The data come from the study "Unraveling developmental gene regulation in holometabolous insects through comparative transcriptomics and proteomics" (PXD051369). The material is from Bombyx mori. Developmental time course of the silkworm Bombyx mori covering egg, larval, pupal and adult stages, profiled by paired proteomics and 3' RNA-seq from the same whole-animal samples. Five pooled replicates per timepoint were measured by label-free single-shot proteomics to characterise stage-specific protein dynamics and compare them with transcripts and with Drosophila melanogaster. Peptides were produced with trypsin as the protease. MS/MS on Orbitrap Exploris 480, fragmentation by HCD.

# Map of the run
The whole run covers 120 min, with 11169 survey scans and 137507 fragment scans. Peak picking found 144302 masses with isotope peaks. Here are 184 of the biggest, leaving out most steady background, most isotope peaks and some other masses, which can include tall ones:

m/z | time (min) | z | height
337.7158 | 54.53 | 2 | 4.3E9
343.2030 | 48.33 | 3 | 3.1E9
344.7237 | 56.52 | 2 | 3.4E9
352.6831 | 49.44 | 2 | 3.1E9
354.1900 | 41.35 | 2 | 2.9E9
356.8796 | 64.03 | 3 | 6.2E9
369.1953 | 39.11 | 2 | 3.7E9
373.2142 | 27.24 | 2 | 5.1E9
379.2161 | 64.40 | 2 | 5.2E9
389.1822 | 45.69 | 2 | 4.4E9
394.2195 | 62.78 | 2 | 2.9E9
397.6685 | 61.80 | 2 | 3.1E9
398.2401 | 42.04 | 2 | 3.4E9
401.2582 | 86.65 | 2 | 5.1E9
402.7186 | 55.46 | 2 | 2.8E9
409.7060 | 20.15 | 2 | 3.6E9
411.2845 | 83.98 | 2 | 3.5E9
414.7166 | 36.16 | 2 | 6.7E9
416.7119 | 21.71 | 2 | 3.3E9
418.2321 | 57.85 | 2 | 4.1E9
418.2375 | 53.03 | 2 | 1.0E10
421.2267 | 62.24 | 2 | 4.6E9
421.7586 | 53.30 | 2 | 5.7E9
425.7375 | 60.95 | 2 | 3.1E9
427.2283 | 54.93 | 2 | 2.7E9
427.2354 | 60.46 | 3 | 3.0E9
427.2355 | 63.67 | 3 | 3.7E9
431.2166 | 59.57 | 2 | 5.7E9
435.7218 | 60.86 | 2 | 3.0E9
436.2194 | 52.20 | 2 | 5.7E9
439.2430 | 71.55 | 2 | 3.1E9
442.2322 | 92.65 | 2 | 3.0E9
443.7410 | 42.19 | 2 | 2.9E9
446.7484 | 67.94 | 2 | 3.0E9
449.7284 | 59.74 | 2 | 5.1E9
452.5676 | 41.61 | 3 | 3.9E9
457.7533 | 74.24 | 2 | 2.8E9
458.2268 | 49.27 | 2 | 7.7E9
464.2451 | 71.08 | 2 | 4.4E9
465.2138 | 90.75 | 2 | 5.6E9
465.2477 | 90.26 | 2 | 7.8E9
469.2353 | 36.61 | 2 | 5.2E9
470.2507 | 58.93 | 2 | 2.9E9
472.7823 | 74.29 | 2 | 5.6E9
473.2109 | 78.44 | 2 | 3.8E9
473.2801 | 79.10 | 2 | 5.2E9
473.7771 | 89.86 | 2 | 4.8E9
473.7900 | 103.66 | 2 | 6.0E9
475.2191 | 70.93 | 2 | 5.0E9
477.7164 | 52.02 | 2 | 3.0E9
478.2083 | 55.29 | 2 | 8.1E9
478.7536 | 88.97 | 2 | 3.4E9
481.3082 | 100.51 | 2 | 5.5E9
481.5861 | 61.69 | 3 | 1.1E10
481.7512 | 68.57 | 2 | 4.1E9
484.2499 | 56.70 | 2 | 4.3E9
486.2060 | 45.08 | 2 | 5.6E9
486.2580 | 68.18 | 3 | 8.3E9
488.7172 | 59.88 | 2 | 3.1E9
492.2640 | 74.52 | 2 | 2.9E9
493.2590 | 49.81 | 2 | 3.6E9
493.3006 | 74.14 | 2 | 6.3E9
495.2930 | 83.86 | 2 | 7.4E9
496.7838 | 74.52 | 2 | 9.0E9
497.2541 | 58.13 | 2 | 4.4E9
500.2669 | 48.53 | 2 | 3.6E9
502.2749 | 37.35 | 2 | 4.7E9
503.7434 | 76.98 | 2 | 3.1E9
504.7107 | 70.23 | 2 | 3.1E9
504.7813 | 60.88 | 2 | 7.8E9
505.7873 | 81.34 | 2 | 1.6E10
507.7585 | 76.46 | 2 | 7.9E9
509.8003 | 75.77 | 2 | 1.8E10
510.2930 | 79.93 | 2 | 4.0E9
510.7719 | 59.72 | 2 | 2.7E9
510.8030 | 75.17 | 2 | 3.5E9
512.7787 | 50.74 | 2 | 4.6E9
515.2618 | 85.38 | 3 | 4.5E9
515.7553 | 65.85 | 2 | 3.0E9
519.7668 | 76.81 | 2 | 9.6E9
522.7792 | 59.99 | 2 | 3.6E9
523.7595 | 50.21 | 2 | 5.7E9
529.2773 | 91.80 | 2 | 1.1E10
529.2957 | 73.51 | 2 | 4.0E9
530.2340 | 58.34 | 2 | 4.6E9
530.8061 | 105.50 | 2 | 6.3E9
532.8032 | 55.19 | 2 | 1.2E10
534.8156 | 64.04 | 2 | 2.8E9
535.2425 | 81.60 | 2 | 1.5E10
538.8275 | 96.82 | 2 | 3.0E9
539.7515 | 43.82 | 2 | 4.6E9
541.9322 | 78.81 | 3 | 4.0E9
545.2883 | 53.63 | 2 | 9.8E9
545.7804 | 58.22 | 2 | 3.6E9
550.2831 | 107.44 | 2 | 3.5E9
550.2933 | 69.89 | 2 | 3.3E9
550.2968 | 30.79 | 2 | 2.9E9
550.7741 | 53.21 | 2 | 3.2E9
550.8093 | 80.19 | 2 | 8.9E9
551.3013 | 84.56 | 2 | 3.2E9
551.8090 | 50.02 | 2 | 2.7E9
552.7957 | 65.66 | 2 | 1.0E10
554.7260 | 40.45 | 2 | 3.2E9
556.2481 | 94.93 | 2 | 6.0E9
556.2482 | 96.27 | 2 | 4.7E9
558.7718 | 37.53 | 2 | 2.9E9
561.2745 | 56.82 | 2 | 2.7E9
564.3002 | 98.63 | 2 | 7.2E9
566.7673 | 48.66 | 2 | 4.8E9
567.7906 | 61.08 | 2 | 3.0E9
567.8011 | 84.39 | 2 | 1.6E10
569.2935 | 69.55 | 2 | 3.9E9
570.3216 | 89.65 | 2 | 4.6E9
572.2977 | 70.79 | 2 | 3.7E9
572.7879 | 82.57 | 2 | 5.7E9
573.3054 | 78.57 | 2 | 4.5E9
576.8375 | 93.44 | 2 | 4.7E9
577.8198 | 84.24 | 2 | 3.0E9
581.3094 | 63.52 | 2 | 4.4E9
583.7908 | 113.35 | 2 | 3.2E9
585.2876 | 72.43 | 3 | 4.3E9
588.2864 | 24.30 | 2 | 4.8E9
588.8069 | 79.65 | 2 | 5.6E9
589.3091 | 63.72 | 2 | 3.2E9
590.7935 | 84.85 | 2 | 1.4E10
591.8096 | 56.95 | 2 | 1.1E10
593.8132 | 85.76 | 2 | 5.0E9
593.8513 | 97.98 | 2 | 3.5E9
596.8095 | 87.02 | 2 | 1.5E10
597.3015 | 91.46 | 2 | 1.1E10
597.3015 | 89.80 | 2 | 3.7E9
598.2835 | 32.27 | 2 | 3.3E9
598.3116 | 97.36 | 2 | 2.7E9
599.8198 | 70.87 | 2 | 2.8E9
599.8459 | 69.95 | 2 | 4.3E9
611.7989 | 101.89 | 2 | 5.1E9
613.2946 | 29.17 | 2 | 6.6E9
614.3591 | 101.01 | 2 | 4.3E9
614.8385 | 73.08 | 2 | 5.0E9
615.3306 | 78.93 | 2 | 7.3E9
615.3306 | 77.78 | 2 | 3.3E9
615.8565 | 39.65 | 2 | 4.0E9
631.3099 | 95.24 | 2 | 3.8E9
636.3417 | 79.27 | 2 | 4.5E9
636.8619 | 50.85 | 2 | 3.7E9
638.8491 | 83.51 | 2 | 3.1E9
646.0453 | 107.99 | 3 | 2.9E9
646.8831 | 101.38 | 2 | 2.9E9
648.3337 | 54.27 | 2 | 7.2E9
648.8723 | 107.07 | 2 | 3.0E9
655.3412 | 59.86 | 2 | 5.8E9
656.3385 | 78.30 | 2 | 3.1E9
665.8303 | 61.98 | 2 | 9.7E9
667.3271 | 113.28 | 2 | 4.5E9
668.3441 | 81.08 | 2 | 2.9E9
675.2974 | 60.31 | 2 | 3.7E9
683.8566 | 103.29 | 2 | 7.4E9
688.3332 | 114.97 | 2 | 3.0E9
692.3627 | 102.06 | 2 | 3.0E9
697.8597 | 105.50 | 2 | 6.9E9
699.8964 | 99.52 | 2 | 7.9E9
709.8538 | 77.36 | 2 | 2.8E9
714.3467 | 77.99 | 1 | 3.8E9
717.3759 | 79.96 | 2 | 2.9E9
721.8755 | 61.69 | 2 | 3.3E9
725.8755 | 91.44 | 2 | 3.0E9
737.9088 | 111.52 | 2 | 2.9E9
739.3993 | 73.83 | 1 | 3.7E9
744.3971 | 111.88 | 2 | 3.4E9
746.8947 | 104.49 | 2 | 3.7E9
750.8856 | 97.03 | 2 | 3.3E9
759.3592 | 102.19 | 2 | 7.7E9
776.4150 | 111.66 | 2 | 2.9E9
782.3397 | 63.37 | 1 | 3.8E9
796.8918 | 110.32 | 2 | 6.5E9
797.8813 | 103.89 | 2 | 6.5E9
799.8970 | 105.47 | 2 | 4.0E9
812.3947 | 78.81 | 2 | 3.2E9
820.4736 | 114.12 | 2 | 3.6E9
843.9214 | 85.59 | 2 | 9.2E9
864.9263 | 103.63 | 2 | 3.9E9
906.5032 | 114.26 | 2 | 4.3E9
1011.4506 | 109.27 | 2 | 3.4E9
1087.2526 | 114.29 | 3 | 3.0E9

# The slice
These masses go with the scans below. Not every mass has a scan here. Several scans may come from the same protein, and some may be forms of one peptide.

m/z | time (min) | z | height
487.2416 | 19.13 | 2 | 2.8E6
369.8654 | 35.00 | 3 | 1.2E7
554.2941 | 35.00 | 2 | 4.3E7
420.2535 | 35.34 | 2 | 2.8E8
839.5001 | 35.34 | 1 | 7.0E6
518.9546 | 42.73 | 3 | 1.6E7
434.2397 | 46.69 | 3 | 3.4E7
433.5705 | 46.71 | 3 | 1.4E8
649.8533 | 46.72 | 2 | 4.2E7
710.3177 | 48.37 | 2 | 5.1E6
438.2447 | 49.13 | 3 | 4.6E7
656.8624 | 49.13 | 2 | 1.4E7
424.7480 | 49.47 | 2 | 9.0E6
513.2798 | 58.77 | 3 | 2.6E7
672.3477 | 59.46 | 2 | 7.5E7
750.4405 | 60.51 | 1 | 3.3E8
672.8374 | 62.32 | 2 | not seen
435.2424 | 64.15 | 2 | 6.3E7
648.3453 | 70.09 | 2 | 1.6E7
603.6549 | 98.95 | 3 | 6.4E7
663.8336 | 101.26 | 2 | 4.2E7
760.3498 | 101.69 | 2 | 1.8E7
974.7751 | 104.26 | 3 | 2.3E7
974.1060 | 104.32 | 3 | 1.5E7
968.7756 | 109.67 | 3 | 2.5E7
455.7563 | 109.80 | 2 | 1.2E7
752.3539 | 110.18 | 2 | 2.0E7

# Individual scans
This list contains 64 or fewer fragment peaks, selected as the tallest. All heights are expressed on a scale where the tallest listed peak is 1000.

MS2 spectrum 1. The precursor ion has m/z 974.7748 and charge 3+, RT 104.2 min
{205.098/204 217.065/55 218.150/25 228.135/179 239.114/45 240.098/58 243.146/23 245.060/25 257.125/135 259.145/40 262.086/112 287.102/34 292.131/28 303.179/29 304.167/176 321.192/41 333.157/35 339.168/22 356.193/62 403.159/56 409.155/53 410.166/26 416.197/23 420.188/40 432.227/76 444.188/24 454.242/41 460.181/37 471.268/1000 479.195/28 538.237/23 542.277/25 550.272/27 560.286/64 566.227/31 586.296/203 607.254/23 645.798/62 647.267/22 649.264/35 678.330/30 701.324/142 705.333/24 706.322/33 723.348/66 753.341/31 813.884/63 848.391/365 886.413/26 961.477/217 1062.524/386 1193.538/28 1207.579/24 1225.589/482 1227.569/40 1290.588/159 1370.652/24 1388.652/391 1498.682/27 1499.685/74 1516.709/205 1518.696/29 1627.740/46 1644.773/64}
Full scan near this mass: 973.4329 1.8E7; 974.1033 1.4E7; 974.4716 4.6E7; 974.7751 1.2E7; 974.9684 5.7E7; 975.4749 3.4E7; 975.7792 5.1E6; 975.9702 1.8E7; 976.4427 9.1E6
Annotation: y2 218.150, y6 753.341, y10 1193.538, y11 1290.588, y11 2+ 645.798, b2 262.086, b3 409.155, b2-NH3 245.060
Possible sequences:
* M[+15.9949]NFSSFMEGLVNKEPPLDDNEYEAK selected as M+2 85%

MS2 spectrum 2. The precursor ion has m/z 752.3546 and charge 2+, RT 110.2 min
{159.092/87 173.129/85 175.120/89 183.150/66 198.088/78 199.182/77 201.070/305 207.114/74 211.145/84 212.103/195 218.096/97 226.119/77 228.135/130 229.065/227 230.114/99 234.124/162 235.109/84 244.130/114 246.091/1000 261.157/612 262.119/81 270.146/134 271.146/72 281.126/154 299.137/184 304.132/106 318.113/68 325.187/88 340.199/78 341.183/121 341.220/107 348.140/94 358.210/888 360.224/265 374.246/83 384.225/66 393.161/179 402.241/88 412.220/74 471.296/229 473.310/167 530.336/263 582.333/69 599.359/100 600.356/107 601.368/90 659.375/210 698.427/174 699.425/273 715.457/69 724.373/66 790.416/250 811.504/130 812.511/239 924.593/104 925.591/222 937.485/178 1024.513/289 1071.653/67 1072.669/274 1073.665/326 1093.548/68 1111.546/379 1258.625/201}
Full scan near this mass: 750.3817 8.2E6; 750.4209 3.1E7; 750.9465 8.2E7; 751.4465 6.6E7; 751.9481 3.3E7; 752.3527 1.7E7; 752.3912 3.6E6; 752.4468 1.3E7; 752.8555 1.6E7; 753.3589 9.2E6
Annotation: y2 261.157, y3 360.224, y4 473.310, y5 530.336, y6 659.375, y7 790.416, y8 937.485, y9 1024.513, y10 1111.546, y11 1258.625, b2 246.091, b3 393.161, y2-NH3 244.130, y10-H2O 1093.548, b2-NH3 229.065, a2 218.096, FS-CO internal 207.114, NF-CO internal 234.124, FS internal 235.109, NF internal 262.119, MEG internal 318.113, GLVN internal 384.225
Possible sequences:
* MNFSSFMEGLVNK 99%

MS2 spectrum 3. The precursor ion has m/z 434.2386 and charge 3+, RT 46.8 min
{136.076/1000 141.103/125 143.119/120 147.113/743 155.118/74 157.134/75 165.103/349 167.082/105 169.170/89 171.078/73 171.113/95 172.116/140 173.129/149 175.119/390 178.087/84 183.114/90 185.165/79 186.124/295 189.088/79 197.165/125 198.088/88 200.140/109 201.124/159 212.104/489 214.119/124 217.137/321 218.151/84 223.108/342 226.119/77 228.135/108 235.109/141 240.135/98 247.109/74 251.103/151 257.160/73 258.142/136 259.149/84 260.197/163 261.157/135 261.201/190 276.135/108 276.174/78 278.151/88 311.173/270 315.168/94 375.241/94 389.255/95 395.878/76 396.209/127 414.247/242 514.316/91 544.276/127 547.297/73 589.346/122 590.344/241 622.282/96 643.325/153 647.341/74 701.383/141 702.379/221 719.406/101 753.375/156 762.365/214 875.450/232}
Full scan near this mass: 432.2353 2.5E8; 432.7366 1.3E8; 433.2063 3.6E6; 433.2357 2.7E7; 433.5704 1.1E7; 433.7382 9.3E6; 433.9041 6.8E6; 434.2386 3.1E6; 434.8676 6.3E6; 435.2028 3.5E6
Annotation: y1 147.113, y2 261.157, y3 389.255, y5 647.341, y6 762.365, y7 875.450, y10 3+ 395.878, y5-H2O 2+ 315.168, y10 3+ isotope 396.209
Possible sequences:
* IPNVIDEEKNK selected as M+2 80%

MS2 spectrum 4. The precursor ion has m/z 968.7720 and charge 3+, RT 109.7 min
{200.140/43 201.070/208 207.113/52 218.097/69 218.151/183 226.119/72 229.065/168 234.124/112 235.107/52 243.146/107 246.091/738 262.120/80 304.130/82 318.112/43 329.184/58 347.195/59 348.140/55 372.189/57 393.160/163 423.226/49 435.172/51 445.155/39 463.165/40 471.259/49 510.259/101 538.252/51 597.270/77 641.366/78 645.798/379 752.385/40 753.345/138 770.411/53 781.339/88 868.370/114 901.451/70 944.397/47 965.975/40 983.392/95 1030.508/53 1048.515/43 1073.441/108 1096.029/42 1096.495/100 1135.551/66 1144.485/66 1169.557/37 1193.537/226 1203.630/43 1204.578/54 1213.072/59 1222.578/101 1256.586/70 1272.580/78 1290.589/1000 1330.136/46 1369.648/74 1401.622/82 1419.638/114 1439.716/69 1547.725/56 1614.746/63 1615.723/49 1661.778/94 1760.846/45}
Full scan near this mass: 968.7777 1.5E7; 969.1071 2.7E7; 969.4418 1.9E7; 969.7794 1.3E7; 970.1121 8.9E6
Compared with scan 2, this peptide measures about 1400.60 Da heavier. The peaks in common include that scan's b2 and b3. Shifted by that mass: that scan's y2 to 1661.778 (y14 here), y3 to 1760.846 (y15 here).
Annotation: y2 218.151, y3 347.195, y4 510.259, y6 753.345, y7 868.370, y8 983.392, y9 1096.495, y10 1193.537, y10 2+ 597.270, y11 1290.589, y11 2+ 645.798, y12 1419.638, y13 1547.725, y14 1661.778, y15 1760.846, y17 2+ 965.975, y18 2+ 1030.508, y19 2+ 1096.029, y20 2+ 1169.557, y21 2+ 1213.072, y22 2+ 1256.586, y23 2+ 1330.136, b2 246.091, b3 393.160, b10 1144.485, b14 1614.746, y2-H2O 200.140, y3-H2O 329.184, y11-H2O 1272.580, y12-H2O 1401.622, b2-NH3 229.065, b4-NH3 463.165, a2 218.097, FS-CO internal 207.113, NF-CO internal 234.124, FS internal 235.107, NK internal 243.146, NF internal 262.120, MEG internal 318.112, NKE internal 372.189, PPLD internal 423.226, VNKE internal 471.259, PPLDD internal 538.252
Possible sequences:
* MNFSSFMEGLVNKEPPLDDNEYEAK 99%

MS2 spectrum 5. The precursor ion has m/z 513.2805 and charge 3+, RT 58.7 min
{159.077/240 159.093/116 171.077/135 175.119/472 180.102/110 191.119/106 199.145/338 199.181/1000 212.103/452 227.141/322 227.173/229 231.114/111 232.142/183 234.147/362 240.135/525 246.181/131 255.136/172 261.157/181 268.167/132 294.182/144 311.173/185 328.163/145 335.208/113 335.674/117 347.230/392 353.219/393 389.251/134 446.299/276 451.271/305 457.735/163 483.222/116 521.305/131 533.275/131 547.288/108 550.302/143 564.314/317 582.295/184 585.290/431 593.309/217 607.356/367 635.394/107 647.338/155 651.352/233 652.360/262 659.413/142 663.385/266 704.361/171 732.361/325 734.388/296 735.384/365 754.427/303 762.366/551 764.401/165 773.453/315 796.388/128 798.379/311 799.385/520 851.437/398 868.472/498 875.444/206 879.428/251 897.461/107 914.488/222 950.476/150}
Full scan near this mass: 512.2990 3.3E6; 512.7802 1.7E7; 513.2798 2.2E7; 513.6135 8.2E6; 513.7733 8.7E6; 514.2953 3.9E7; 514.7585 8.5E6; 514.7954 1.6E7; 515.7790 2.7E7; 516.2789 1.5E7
Annotation: y2 261.157, y3 389.251, y5 647.338, y6 762.366, y7 875.444, y10 2+ 593.309, b2 240.135, b3 353.219, b5 564.314, b6 663.385, b3-H2O 335.208, b5-NH3 547.288
Possible sequences:
* [-17.0265]-QKIPNVIDEEKNK 99%

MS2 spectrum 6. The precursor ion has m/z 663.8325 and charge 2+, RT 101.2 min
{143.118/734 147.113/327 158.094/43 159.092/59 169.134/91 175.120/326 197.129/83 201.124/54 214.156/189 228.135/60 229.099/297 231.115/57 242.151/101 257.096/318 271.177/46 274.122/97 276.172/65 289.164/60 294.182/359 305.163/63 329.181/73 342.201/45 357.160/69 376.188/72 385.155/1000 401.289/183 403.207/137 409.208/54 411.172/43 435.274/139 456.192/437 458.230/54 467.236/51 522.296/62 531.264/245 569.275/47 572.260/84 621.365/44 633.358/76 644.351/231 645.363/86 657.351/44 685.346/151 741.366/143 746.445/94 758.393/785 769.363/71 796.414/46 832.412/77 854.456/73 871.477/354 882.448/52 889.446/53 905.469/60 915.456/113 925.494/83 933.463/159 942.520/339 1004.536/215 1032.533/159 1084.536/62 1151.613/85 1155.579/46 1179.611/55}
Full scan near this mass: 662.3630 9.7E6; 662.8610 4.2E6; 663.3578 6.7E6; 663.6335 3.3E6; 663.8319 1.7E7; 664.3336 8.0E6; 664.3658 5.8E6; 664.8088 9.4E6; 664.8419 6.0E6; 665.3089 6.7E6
Annotation: y1 175.120, y2 289.164, y3 403.207, y4 531.264, y5 644.351, y6 758.393, y7 871.477, y8 942.520, b2 257.096, b3 385.155, b4 456.192, b5 569.275, b7 796.414, y1-NH3 158.094, y6-NH3 741.366, y7-NH3 854.456, y8-NH3 925.494, a2 229.099, a3 357.160, LQ-CO internal 214.156, LN internal 228.135, LQ internal 242.151
Possible sequences:
* C[+39.9949]LQALNLQNNR 75%

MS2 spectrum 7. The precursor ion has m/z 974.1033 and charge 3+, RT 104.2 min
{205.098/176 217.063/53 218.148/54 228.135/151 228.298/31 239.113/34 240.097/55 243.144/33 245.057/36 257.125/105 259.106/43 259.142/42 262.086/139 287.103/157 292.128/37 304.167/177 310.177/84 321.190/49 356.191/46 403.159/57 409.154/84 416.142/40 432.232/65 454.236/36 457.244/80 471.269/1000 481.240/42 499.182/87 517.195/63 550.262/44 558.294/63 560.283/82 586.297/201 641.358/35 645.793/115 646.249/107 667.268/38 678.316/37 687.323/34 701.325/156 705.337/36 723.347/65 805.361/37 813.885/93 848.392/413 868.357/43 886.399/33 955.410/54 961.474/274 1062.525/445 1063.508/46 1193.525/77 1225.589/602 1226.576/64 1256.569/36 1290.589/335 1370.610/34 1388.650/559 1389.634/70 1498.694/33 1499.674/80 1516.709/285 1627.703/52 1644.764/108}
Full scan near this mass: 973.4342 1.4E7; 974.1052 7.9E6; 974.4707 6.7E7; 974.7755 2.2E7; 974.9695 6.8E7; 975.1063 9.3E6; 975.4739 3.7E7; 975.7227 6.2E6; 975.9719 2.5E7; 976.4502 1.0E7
Relative to scan 4, this peptide measures about 15.99 Da heavier. Recurring here: scan 4's y2, y7, y10, y11, y11 2+ and y22 2+. Moved by the same mass: that scan's b2 to 262.086, b3 to 409.154.
Annotation: y2 218.148, y7 868.357, y10 1193.525, y11 1290.589, y11 2+ 645.793, y22 2+ 1256.569, b2 262.086, b3 409.154, y12-H2O 2+ 701.325, y14-NH3 1644.764, b2-NH3 245.057
Possible sequences:
* M[+15.9949]NFSSFMEGLVNKEPPLDDNEYEAK 90%
Likely co-fragmented peptide: GFVQQYYTLFDDPAQR/2 at m/z 974.47, with b2 205.098, y4 471.269, b5 560.283, b6 723.347, b7 886.399, y8 961.474, y11 1388.650, y12 1516.709

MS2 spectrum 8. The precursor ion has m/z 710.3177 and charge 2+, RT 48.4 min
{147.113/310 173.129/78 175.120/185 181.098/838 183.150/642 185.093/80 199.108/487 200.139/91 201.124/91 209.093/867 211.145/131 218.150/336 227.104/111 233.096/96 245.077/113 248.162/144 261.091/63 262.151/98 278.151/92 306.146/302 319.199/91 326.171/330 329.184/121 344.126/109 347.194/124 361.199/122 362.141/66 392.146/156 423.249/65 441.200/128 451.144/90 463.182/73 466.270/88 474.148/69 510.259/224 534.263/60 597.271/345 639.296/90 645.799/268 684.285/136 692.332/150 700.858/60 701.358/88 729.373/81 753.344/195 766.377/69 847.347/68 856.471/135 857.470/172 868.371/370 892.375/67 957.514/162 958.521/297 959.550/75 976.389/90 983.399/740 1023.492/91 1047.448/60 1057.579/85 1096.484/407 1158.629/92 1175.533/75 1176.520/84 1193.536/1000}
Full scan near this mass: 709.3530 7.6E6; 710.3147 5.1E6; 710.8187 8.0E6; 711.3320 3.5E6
Compared with scan 4, the neutral mass is about 1484.67 Da lighter. The peaks in common include scan 4's y4, y6, y7, y8, y9, y10, y10 2+ and y11 2+.
Annotation: y1 147.113, y2 218.150, y3 347.194, y4 510.259, y5 639.296, y6 753.344, y7 868.371, y8 983.399, y9 1096.484, y10 1193.536, y10 2+ 597.271, y11 2+ 645.799, b2 227.104, y2-H2O 200.139, y2-NH3 201.124, y3-H2O 329.184, y10-H2O 1175.533, y10-NH3 1176.520, b2-H2O 209.093, b3-H2O 306.146, b5-H2O 534.263, b8-H2O 892.375, a2 199.108, PL-CO internal 183.150, PL internal 211.145, PLD internal 326.171, PLDD internal 441.200, DDNE internal 474.148, PLDDNE internal 684.285
Possible sequences:
* EPPLDDNEYEAK 99%

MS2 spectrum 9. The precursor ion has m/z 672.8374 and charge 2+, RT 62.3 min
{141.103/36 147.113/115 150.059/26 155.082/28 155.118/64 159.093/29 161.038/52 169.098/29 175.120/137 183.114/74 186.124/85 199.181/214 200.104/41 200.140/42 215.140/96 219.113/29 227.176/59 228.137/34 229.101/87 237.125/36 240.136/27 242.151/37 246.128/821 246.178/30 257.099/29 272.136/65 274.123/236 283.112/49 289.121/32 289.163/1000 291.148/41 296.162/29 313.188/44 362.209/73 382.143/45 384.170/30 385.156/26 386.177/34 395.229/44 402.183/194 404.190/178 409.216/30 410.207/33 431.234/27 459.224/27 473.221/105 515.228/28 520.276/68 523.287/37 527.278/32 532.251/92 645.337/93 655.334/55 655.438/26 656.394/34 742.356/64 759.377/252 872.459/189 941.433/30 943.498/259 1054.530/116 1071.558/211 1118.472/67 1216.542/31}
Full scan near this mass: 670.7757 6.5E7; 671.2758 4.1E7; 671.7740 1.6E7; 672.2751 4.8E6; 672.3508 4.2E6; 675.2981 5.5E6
Annotation: y1 175.120, y2 289.163, y3 404.190, y4 532.251, y5 645.337, y6 759.377, y7 872.459, y8 943.498, y9 1071.558, b2 274.123, b3 402.183, b4 473.221, y2-NH3 272.136, y3-H2O 386.177, y4-NH3 515.228, y6-NH3 742.356, y9-NH3 1054.530, b3-H2O 384.170, b3-NH3 385.156, a2 246.128, QA internal 200.104, LN-CO internal 200.140, LN internal 228.137, LQ internal 242.151, LQA internal 313.188
Possible sequences:
* C[+57.0215]LQALNLQN[+0.9840]NR 99%

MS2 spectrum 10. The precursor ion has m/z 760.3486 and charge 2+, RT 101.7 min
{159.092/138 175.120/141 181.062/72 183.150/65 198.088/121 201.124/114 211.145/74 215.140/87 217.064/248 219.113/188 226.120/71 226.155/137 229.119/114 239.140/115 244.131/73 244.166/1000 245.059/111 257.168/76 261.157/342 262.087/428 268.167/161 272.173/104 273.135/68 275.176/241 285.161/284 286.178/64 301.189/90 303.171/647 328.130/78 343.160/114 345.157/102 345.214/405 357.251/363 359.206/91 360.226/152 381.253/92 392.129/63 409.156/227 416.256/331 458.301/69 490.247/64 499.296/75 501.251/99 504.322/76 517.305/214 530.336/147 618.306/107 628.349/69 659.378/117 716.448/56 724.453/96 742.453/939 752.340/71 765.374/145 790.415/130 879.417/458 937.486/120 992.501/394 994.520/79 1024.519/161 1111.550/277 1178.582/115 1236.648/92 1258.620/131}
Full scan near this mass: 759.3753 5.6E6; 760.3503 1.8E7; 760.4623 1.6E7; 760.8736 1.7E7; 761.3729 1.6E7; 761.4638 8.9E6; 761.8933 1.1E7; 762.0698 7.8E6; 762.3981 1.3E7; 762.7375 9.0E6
Against scan 2, the neutral mass is about 15.99 Da heavier. Recurring here: scan 2's y3, y5, y6, y7, y8, y9, y10 and y11. Moved by the same mass: that scan's b2 to 262.087, b3 to 409.156.
Annotation: y2 261.157, y3 360.226, y5 530.336, y6 659.378, y7 790.415, y8 937.486, y9 1024.519, y10 1111.550, y11 1258.620, b2 262.087, b3 409.156, y2-NH3 244.131, b2-CH4SO 198.088, b2-NH3 245.059, b3-CH4SO 345.157, b3-NH3 392.129
Possible sequences:
* M[+15.9949]NFSSFMEGLVNK 99%

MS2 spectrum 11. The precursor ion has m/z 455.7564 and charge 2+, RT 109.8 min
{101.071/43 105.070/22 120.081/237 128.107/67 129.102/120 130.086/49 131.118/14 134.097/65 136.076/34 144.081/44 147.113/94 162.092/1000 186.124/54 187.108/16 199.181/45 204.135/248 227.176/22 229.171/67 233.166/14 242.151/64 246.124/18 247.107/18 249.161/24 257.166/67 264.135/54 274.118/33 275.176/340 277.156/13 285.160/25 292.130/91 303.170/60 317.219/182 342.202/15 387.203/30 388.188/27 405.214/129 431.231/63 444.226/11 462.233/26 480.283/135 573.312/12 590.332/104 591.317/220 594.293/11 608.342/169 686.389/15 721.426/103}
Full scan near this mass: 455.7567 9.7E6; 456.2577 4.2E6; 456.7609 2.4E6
Annotation: y1 147.113, y2 204.135, y3 317.219, y4 480.283, y5 608.342, y6 721.426, b2 303.170, b3 431.231, b4 594.293, y1-H2O 129.102, y1-NH3 130.086, y2-H2O 186.124, y2-NH3 187.108, y5-NH3 591.317, b2-H2O 285.160, a1 162.092, a2 275.176, IQ internal 242.151, YL-CO internal 249.161, QY-CO internal 264.135, YL internal 277.156, QY internal 292.130, IQY internal 405.214, QYLG internal 462.233, immonium Q 101.071, immonium F 120.081, immonium Y 136.076
Possible sequences:
* [+42.0106]-FIQYLGK 85%

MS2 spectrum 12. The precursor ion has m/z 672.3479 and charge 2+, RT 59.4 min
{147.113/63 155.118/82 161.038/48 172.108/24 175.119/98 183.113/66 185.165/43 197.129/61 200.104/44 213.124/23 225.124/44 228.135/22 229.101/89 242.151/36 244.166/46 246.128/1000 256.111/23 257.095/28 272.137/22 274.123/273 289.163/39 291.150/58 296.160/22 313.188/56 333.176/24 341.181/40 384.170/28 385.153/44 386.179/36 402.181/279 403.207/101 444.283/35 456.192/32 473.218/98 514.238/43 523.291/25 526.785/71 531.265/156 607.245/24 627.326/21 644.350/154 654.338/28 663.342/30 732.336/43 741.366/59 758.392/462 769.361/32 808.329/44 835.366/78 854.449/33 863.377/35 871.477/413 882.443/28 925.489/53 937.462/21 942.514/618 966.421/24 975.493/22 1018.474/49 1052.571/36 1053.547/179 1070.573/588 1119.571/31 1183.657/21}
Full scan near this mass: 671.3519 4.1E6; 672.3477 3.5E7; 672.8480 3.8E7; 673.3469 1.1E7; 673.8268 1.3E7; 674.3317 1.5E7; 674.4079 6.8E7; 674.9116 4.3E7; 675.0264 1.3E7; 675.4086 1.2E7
Relative to scan 9, this peptide measures about 0.98 Da lighter. The peaks in common include scan 9's b2, b3, b4, y1 and y2. Shifted by that mass: scan 9's y3 to 403.207, y4 to 531.265, y5 to 644.350, y6 to 758.392, y7 to 871.477.
Annotation: y1 175.119, y2 289.163, y3 403.207, y4 531.265, y5 644.350, y6 758.392, y7 871.477, y8 942.514, y9 1070.573, y10 1183.657, b2 274.123, b3 402.181, b4 473.218, y2-NH3 272.137, y3-NH3 386.179, y4-NH3 514.238, y5-NH3 627.326, y6-NH3 741.366, y7-NH3 854.449, y8-NH3 925.489, y9-NH3 1053.547, b2-H2O 256.111, b3-H2O 384.170, b3-NH3 385.153, b4-NH3 456.192, a2 246.128, precursor-H2O 2+ 663.342, QA-CO internal 172.108, QA internal 200.104, LN internal 228.135, LQ internal 242.151, LQA internal 313.188
Possible sequences:
* C[+57.0215]LQALNLQNNR 99%

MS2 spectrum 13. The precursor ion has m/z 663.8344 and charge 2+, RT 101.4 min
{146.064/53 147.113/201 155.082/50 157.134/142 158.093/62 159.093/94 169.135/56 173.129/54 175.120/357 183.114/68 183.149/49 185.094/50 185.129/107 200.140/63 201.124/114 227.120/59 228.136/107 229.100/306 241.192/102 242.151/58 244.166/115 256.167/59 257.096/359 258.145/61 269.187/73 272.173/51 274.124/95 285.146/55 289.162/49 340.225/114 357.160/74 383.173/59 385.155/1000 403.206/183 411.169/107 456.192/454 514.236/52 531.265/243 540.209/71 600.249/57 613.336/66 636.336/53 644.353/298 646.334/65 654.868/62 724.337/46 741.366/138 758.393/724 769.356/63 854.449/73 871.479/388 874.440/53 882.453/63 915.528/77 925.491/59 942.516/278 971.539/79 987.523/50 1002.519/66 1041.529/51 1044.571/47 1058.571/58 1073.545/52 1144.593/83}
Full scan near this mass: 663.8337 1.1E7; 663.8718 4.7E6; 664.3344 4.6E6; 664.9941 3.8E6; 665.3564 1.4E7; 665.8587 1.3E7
Relative to scan 12, this peptide measures about 17.03 Da lighter. The peaks in common include scan 12's y1, y2, y3, y4, y5, y6, y7 and y8. Shifted by that mass: scan 12's b2 to 257.096, b3 to 385.155, b4 to 456.192.
Annotation: y1 175.120, y2 289.162, y3 403.206, y4 531.265, y5 644.353, y6 758.393, y7 871.479, y8 942.516, b2 257.096, b3 385.155, b4 456.192, y1-NH3 158.093, y4-NH3 514.236, y6-NH3 741.366, y7-NH3 854.449, y8-NH3 925.491, a2 229.100, a3 357.160, AL-CO internal 157.134, AL internal 185.129, LN-CO internal 200.140, LN internal 228.136, LQ internal 242.151
Possible sequences:
* C[+39.9949]LQALNLQNNR 75%

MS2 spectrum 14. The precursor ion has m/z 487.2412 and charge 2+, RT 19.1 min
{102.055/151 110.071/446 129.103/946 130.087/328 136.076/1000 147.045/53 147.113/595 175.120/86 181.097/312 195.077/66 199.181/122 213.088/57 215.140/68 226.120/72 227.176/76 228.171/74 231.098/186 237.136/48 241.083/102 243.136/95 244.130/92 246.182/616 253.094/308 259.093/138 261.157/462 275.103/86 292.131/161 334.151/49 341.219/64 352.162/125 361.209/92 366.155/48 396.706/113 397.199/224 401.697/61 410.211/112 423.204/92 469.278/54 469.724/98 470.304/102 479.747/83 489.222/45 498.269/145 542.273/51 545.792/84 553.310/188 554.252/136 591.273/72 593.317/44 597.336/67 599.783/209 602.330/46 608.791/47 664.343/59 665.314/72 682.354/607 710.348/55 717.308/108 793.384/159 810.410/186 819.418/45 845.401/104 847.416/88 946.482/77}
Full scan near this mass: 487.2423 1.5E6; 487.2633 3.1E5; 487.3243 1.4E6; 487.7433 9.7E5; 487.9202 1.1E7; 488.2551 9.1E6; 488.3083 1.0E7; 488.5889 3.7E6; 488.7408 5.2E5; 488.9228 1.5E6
Annotation: y1 147.113, y4 553.310, y5 682.354, y6 810.410, b2 292.131, y1-H2O 129.103, y1-NH3 130.087, y5-H2O 664.343, y6-NH3 793.384, y6-H2O 2+ 396.706, y6-NH3 2+ 397.199, b2-NH3 275.103, immonium E 102.055, immonium Y 136.076
Possible sequences:
* YQESYRK 80%

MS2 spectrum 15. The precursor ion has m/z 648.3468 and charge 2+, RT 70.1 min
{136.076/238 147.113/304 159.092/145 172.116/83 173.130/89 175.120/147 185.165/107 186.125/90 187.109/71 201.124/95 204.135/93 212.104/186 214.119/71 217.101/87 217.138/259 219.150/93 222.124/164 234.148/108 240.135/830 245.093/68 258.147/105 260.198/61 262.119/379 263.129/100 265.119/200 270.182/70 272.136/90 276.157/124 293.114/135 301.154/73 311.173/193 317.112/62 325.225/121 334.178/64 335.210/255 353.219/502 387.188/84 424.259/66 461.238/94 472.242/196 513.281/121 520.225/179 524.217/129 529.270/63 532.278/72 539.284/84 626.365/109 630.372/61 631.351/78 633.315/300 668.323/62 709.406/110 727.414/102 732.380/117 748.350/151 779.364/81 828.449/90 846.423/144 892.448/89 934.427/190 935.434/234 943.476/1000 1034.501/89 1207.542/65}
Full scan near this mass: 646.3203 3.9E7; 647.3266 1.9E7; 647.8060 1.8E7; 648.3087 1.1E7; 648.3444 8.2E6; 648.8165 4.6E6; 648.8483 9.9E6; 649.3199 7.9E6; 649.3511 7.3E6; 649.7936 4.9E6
Compared with scan 5, the neutral mass is about 242.14 Da lighter. Recurring here: scan 5's b2 and b3. Moved by the same mass, divided by the ion's charge: that scan's y3 to 147.113 (y1 here), y6 to 520.225 (y4 here), y7 to 633.315 (y5 here), y10 2+ to 472.242 (y8 2+ here).
Annotation: y1 147.113, y2 276.157, y4 520.225, y5 633.315, y6 732.380, y7 846.423, y8 943.476, y8 2+ 472.242, b2 240.135, b3 353.219, y2-H2O 258.147, y3-H2O 387.188, b2-H2O 222.124, b3-H2O 335.210, a3 325.225, NV-CO internal 186.125, PN internal 212.104, NV internal 214.119, PNV internal 311.173, IPNV internal 424.259, PNVID internal 539.284, PNVIDE internal 668.323
Possible sequences:
* [-17.0265]-QKIPNVIDEEK 99%
Likely co-fragmented peptide: FNVWDTAGQEK/2 at m/z 647.81, with b2 262.119, y4 461.238, y5 532.278, y7 748.350, y8 934.427

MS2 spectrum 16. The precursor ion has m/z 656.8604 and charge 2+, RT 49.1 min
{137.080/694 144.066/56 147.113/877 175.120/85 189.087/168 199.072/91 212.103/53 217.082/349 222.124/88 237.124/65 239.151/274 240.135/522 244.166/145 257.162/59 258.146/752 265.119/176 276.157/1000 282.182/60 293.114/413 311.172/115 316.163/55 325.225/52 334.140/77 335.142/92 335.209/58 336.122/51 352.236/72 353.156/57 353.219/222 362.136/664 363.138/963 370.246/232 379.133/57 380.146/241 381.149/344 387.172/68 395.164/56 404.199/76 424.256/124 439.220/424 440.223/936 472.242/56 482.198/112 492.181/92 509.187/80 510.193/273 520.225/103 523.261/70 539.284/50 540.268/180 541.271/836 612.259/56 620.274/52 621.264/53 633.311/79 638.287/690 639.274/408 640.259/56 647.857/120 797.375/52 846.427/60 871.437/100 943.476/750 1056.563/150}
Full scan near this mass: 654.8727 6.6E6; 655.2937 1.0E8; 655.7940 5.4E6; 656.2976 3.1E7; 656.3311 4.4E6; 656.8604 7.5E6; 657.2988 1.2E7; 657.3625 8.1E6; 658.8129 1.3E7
Relative to scan 15, the neutral mass is about 17.03 Da heavier. Recurring here: that scan's y1, y2, y4, y5, y7, y8 and y8 2+. Shifted by that mass: scan 15's b2 to 257.162, b3 to 370.246.
Annotation: y1 147.113, y2 276.157, y4 520.225, y5 633.311, y7 846.427, y8 943.476, y8 2+ 472.242, y9 1056.563, b2 257.162, b3 370.246, y2-H2O 258.146, b2-H2O 239.151, b2-NH3 240.135, b3-H2O 352.236, b3-NH3 353.219, precursor-H2O 2+ 647.857, PNV internal 311.172, IPNV internal 424.256, PNVID internal 539.284
Possible sequences:
* QKIPNVIDEEK 99%

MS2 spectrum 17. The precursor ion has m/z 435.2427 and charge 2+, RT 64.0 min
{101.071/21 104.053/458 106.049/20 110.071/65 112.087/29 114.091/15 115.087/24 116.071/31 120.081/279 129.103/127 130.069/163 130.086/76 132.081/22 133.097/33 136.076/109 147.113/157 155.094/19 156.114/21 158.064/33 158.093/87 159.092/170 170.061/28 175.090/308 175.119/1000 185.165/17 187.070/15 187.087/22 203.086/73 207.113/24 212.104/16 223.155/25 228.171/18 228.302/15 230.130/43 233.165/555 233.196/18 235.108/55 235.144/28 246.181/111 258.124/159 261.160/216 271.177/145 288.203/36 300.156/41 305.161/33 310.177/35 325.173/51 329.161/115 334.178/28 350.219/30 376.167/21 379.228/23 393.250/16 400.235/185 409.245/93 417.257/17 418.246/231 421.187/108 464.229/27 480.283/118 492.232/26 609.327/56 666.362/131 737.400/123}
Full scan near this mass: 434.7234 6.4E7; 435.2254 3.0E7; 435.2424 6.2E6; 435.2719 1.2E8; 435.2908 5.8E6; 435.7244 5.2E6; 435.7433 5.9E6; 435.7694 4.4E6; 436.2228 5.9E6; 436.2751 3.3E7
Annotation: y1 147.113, y2 310.177, y5 609.327, b2 261.160, y1-H2O 129.103, y1-NH3 130.086, a2 233.165, IGE internal 300.156, immonium F 120.081, immonium Y 136.076
Possible sequences:
* FIGELYK 55%

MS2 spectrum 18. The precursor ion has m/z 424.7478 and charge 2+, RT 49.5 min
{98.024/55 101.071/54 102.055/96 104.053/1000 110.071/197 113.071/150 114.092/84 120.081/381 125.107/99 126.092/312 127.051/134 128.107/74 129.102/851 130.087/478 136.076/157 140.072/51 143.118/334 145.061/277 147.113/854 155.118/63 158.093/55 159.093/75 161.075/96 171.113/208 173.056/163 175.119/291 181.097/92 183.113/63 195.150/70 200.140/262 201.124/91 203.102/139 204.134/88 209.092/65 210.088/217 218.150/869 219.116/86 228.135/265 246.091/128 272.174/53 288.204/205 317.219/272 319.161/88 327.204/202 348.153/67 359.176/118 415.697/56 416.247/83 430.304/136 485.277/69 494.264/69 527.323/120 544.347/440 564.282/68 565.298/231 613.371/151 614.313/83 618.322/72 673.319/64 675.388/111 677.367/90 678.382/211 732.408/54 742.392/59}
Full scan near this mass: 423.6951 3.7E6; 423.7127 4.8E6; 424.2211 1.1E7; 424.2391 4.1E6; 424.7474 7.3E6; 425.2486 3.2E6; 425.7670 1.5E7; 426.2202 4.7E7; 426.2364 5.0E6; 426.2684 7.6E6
Annotation: y1 147.113, y2 218.150, y4 494.264, y5 565.298, y6 678.382, b1 171.113, y1-H2O 129.102, y1-NH3 130.087, y2-H2O 200.140, y2-NH3 201.124, b4-NH3 485.277, a1 143.118, AFE internal 348.153, immonium E 102.055, immonium F 120.081
Possible sequences:
* [+42.0106]-KLAFEAK 90%

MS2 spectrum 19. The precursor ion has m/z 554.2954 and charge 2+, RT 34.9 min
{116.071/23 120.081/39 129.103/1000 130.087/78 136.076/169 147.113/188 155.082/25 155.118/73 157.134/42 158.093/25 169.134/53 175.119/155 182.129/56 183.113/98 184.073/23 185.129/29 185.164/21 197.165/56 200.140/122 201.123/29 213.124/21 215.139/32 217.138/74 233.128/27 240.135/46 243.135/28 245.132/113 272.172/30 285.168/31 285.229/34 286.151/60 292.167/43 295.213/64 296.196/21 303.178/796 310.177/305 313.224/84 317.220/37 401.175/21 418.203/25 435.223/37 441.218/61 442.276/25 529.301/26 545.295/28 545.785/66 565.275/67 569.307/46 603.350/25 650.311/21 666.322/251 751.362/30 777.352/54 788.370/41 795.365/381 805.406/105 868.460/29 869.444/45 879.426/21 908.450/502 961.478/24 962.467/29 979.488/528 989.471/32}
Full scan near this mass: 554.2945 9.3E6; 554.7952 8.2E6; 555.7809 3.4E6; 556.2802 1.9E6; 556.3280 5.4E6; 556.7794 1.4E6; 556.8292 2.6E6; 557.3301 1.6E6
Annotation: y1 175.119, y2 303.178, y3 418.203, y4 565.275, y5 666.322, y6 795.365, y7 908.450, y8 979.488, b2 200.140, b3 313.224, b7 805.406, y1-NH3 158.093, y2-H2O 285.168, y2-NH3 286.151, y3-NH3 401.175, y6-H2O 777.352, y8-H2O 961.478, y8-NH3 962.467, b2-H2O 182.129, b2-NH3 183.113, b3-H2O 295.213, b3-NH3 296.196, b4-NH3 2+ 213.124, a3 285.229, precursor-NH3 2+ 545.785, AI-CO internal 157.134, AI internal 185.129, IE-CO internal 215.139, IE internal 243.135, immonium F 120.081
Possible sequences:
* KAIETFDQR 99%

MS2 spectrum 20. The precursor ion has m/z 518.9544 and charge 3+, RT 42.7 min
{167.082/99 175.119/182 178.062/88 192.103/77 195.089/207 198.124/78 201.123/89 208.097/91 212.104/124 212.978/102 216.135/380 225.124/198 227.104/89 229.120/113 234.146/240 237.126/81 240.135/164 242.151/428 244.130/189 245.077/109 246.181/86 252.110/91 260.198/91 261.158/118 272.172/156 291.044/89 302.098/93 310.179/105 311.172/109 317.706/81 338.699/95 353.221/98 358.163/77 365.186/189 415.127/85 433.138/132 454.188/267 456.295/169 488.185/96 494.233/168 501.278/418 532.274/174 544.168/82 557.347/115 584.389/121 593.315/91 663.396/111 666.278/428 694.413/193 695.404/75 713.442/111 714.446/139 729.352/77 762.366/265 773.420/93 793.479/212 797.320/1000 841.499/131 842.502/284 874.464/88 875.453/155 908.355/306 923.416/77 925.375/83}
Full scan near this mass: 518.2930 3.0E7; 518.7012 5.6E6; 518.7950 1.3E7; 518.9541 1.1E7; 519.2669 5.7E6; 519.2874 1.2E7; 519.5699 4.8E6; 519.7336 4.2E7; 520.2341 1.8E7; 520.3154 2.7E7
Relative to scan 5, this peptide measures about 17.02 Da heavier. Recurring here: that scan's y2, y6, y7 and y10 2+.
Annotation: y2 261.158, y6 762.366, y7 875.453, y10 2+ 593.315, y2-NH3 244.130, y4-NH3 501.278, b2-NH3 240.135, b3-NH3 353.221, b6-NH3 663.396
Possible sequences:
* QKIPNVIDEEKNK 90%
Likely co-fragmented peptide: LQMGDEMSK/2 at m/z 519.73, with y2 234.146, b2 242.151, y3 365.186, y4 494.233, y6 666.278, y7 797.320, y8 925.375

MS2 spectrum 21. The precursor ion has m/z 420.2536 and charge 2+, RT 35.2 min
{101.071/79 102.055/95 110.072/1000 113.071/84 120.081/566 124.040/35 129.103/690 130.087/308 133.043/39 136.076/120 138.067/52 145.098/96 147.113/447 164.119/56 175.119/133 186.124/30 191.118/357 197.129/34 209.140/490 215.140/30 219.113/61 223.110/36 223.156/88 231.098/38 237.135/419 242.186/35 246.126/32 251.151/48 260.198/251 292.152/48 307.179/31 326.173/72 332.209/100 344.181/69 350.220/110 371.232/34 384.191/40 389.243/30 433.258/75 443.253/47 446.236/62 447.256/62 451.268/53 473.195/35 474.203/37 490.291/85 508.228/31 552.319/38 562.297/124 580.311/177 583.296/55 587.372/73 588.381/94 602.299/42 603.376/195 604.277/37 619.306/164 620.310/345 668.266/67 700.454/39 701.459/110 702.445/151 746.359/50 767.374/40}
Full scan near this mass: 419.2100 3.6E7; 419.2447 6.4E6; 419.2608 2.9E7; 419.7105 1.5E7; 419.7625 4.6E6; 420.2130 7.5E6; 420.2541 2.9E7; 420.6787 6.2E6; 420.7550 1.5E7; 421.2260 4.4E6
Annotation: y1 147.113, y2 260.198, y3 389.243, y4 490.291, y5 603.376, y6 702.445, b2 237.135, b3 350.220, b4 451.268, b5 580.311, y1-H2O 129.103, y1-NH3 130.087, y2-H2O 242.186, y3-H2O 371.232, b3-H2O 332.209, b4-H2O 433.258, b5-H2O 562.297, a2 209.140, a5 552.319, IT-H2O internal 197.129, IT internal 215.140, TE internal 231.098, ITE-H2O internal 326.173, ITE internal 344.181, VITE internal 443.253, immonium E 102.055, immonium H 110.072
Possible sequences:
* HVITELK 99%

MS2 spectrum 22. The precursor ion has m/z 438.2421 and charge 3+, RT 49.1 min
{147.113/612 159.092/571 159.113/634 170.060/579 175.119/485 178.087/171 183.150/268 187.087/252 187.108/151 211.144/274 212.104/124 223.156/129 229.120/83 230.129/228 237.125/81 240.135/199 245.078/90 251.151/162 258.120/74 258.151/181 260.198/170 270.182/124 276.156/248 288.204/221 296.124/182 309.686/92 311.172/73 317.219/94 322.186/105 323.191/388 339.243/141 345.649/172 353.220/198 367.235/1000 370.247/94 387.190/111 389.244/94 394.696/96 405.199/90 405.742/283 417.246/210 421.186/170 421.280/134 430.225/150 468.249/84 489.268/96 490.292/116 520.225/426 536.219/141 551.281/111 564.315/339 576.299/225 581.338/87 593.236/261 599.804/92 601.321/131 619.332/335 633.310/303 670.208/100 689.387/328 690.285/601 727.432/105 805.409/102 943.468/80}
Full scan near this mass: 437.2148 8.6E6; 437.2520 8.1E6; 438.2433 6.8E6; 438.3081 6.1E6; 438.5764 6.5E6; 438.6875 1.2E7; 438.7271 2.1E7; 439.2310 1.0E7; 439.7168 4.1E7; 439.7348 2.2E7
Same neutral mass as scan 16, at another charge and at about the same time. Recurring here: scan 16's b3, y1, y2, y4, y5 and y8.
Annotation: y1 147.113, y2 276.156, y3 405.199, y4 520.225, y5 633.310, y8 943.468, b3 370.247, b5 581.338, y3-H2O 387.190, b2-NH3 240.135, b3-NH3 353.220, b5-NH3 564.315
Possible sequences:
* QKIPNVIDEEK 99%
Likely co-fragmented peptide: WPGDMDR/2 at m/z 438.69, with y1 175.119, y3 421.186, y4 536.219, y5 593.236, y6 690.285

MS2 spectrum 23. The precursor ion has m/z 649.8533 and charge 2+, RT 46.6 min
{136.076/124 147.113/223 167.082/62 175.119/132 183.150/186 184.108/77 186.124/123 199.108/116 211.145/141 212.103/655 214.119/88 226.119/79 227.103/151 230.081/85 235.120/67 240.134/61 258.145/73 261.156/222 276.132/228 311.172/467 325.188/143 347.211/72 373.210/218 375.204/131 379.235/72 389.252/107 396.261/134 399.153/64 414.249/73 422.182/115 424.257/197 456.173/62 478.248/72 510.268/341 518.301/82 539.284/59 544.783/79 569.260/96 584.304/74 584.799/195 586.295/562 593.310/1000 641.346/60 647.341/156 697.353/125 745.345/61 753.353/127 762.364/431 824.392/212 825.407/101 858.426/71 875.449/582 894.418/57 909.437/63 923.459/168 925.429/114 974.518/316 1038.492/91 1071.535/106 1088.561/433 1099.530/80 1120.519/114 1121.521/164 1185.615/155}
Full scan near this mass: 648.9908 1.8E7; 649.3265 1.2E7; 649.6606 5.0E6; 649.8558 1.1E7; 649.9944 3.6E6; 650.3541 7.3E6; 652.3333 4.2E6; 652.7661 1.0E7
Relative to scan 20, this peptide measures about 256.15 Da lighter. Recurring here: that scan's y2, y6, y7 and y10 2+.
Annotation: y1 147.113, y2 261.156, y3 389.252, y5 647.341, y6 762.364, y7 875.449, y8 974.518, y9 1088.561, y9 2+ 544.783, y10 1185.615, y10 2+ 593.310, b2 211.145, b3 325.188, b4 424.257, y6-NH3 745.345, y7-NH3 858.426, y9-NH3 1071.535, y10-H2O 2+ 584.304, y10-NH3 2+ 584.799, a2 183.150, a4 396.261, precursor-NH3 2+ 641.346, PN-CO internal 184.108, NV-CO internal 186.124, PN internal 212.103, NV internal 214.119, EK-H2O internal 240.134, EK internal 258.145, PNV internal 311.172, PNVID internal 539.284
Possible sequences:
* IPNVIDEEKNK 99%
Likely co-fragmented peptide: KPEDNLKPEGDFTTPEK/3 at m/z 648.99, with y3 373.210, b6 697.353, y8 894.418, y10 1120.519

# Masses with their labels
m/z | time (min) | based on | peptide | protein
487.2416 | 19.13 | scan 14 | YQESYRK (uncertain) | GB1/RHD3-type G domain-containing protein (A0A8R2ANI8), if the peptide is right
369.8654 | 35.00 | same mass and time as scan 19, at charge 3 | KAIETFDQR | GB1/RHD3-type G domain-containing protein (A0A8R2ANI8)
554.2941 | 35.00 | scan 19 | KAIETFDQR | GB1/RHD3-type G domain-containing protein (A0A8R2ANI8)
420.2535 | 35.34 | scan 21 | HVITELK | GB1/RHD3-type G domain-containing protein (A0A8R2ANI8)
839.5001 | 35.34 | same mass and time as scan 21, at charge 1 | HVITELK | GB1/RHD3-type G domain-containing protein (A0A8R2ANI8)
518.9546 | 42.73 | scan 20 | QKIPNVIDEEKNK | GB1/RHD3-type G domain-containing protein (A0A8R2ANI8)
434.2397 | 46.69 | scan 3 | IPNVIDEEKNK selected as M+2 (uncertain) | GB1/RHD3-type G domain-containing protein (A0A8R2ANI8), if the peptide is right
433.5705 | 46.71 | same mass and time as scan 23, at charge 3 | IPNVIDEEKNK | GB1/RHD3-type G domain-containing protein (A0A8R2ANI8)
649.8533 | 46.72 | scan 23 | IPNVIDEEKNK | GB1/RHD3-type G domain-containing protein (A0A8R2ANI8)
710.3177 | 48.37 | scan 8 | EPPLDDNEYEAK | GB1/RHD3-type G domain-containing protein (A0A8R2ANI8)
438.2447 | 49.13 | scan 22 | QKIPNVIDEEK | GB1/RHD3-type G domain-containing protein (A0A8R2ANI8)
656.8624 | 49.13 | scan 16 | QKIPNVIDEEK | GB1/RHD3-type G domain-containing protein (A0A8R2ANI8)
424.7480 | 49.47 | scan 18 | [+42.0106]-KLAFEAK | GB1/RHD3-type G domain-containing protein (A0A8R2ANI8)
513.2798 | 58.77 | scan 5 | [-17.0265]-QKIPNVIDEEKNK | GB1/RHD3-type G domain-containing protein (A0A8R2ANI8)
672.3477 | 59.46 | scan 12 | C[+57.0215]LQALNLQNNR | GB1/RHD3-type G domain-containing protein (A0A8R2ANI8)
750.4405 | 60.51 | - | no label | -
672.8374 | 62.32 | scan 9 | C[+57.0215]LQALNLQN[+0.9840]NR | GB1/RHD3-type G domain-containing protein (A0A8R2ANI8)
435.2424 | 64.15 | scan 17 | FIGELYK (uncertain) | -
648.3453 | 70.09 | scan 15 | [-17.0265]-QKIPNVIDEEK | GB1/RHD3-type G domain-containing protein (A0A8R2ANI8)
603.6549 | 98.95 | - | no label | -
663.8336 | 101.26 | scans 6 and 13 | C[+39.9949]LQALNLQNNR (uncertain) | GB1/RHD3-type G domain-containing protein (A0A8R2ANI8), if the peptide is right
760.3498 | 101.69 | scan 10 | M[+15.9949]NFSSFMEGLVNK | GB1/RHD3-type G domain-containing protein (A0A8R2ANI8)
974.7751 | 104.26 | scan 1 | M[+15.9949]NFSSFMEGLVNKEPPLDDNEYEAK selected as M+2 | GB1/RHD3-type G domain-containing protein (A0A8R2ANI8)
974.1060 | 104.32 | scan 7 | M[+15.9949]NFSSFMEGLVNKEPPLDDNEYEAK | GB1/RHD3-type G domain-containing protein (A0A8R2ANI8)
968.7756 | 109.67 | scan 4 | MNFSSFMEGLVNKEPPLDDNEYEAK | GB1/RHD3-type G domain-containing protein (A0A8R2ANI8)
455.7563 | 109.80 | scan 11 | [+42.0106]-FIQYLGK | GB1/RHD3-type G domain-containing protein (A0A8R2ANI8)
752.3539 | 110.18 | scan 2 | MNFSSFMEGLVNK | GB1/RHD3-type G domain-containing protein (A0A8R2ANI8)

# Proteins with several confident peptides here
- Scans 1, 2, 4, 5, 7, 8, 9, 10, 11, 12, 15, 16, 18, 19, 20, 21, 22 and 23: 11 peptides of GB1/RHD3-type G domain-containing protein (101737960, A0A8R2ANI8). These scans cover residues 418-424, 467-486, 490-532 and 539-547 of its 745 residues. Scans 3, 6, 13 and 14 may belong here too.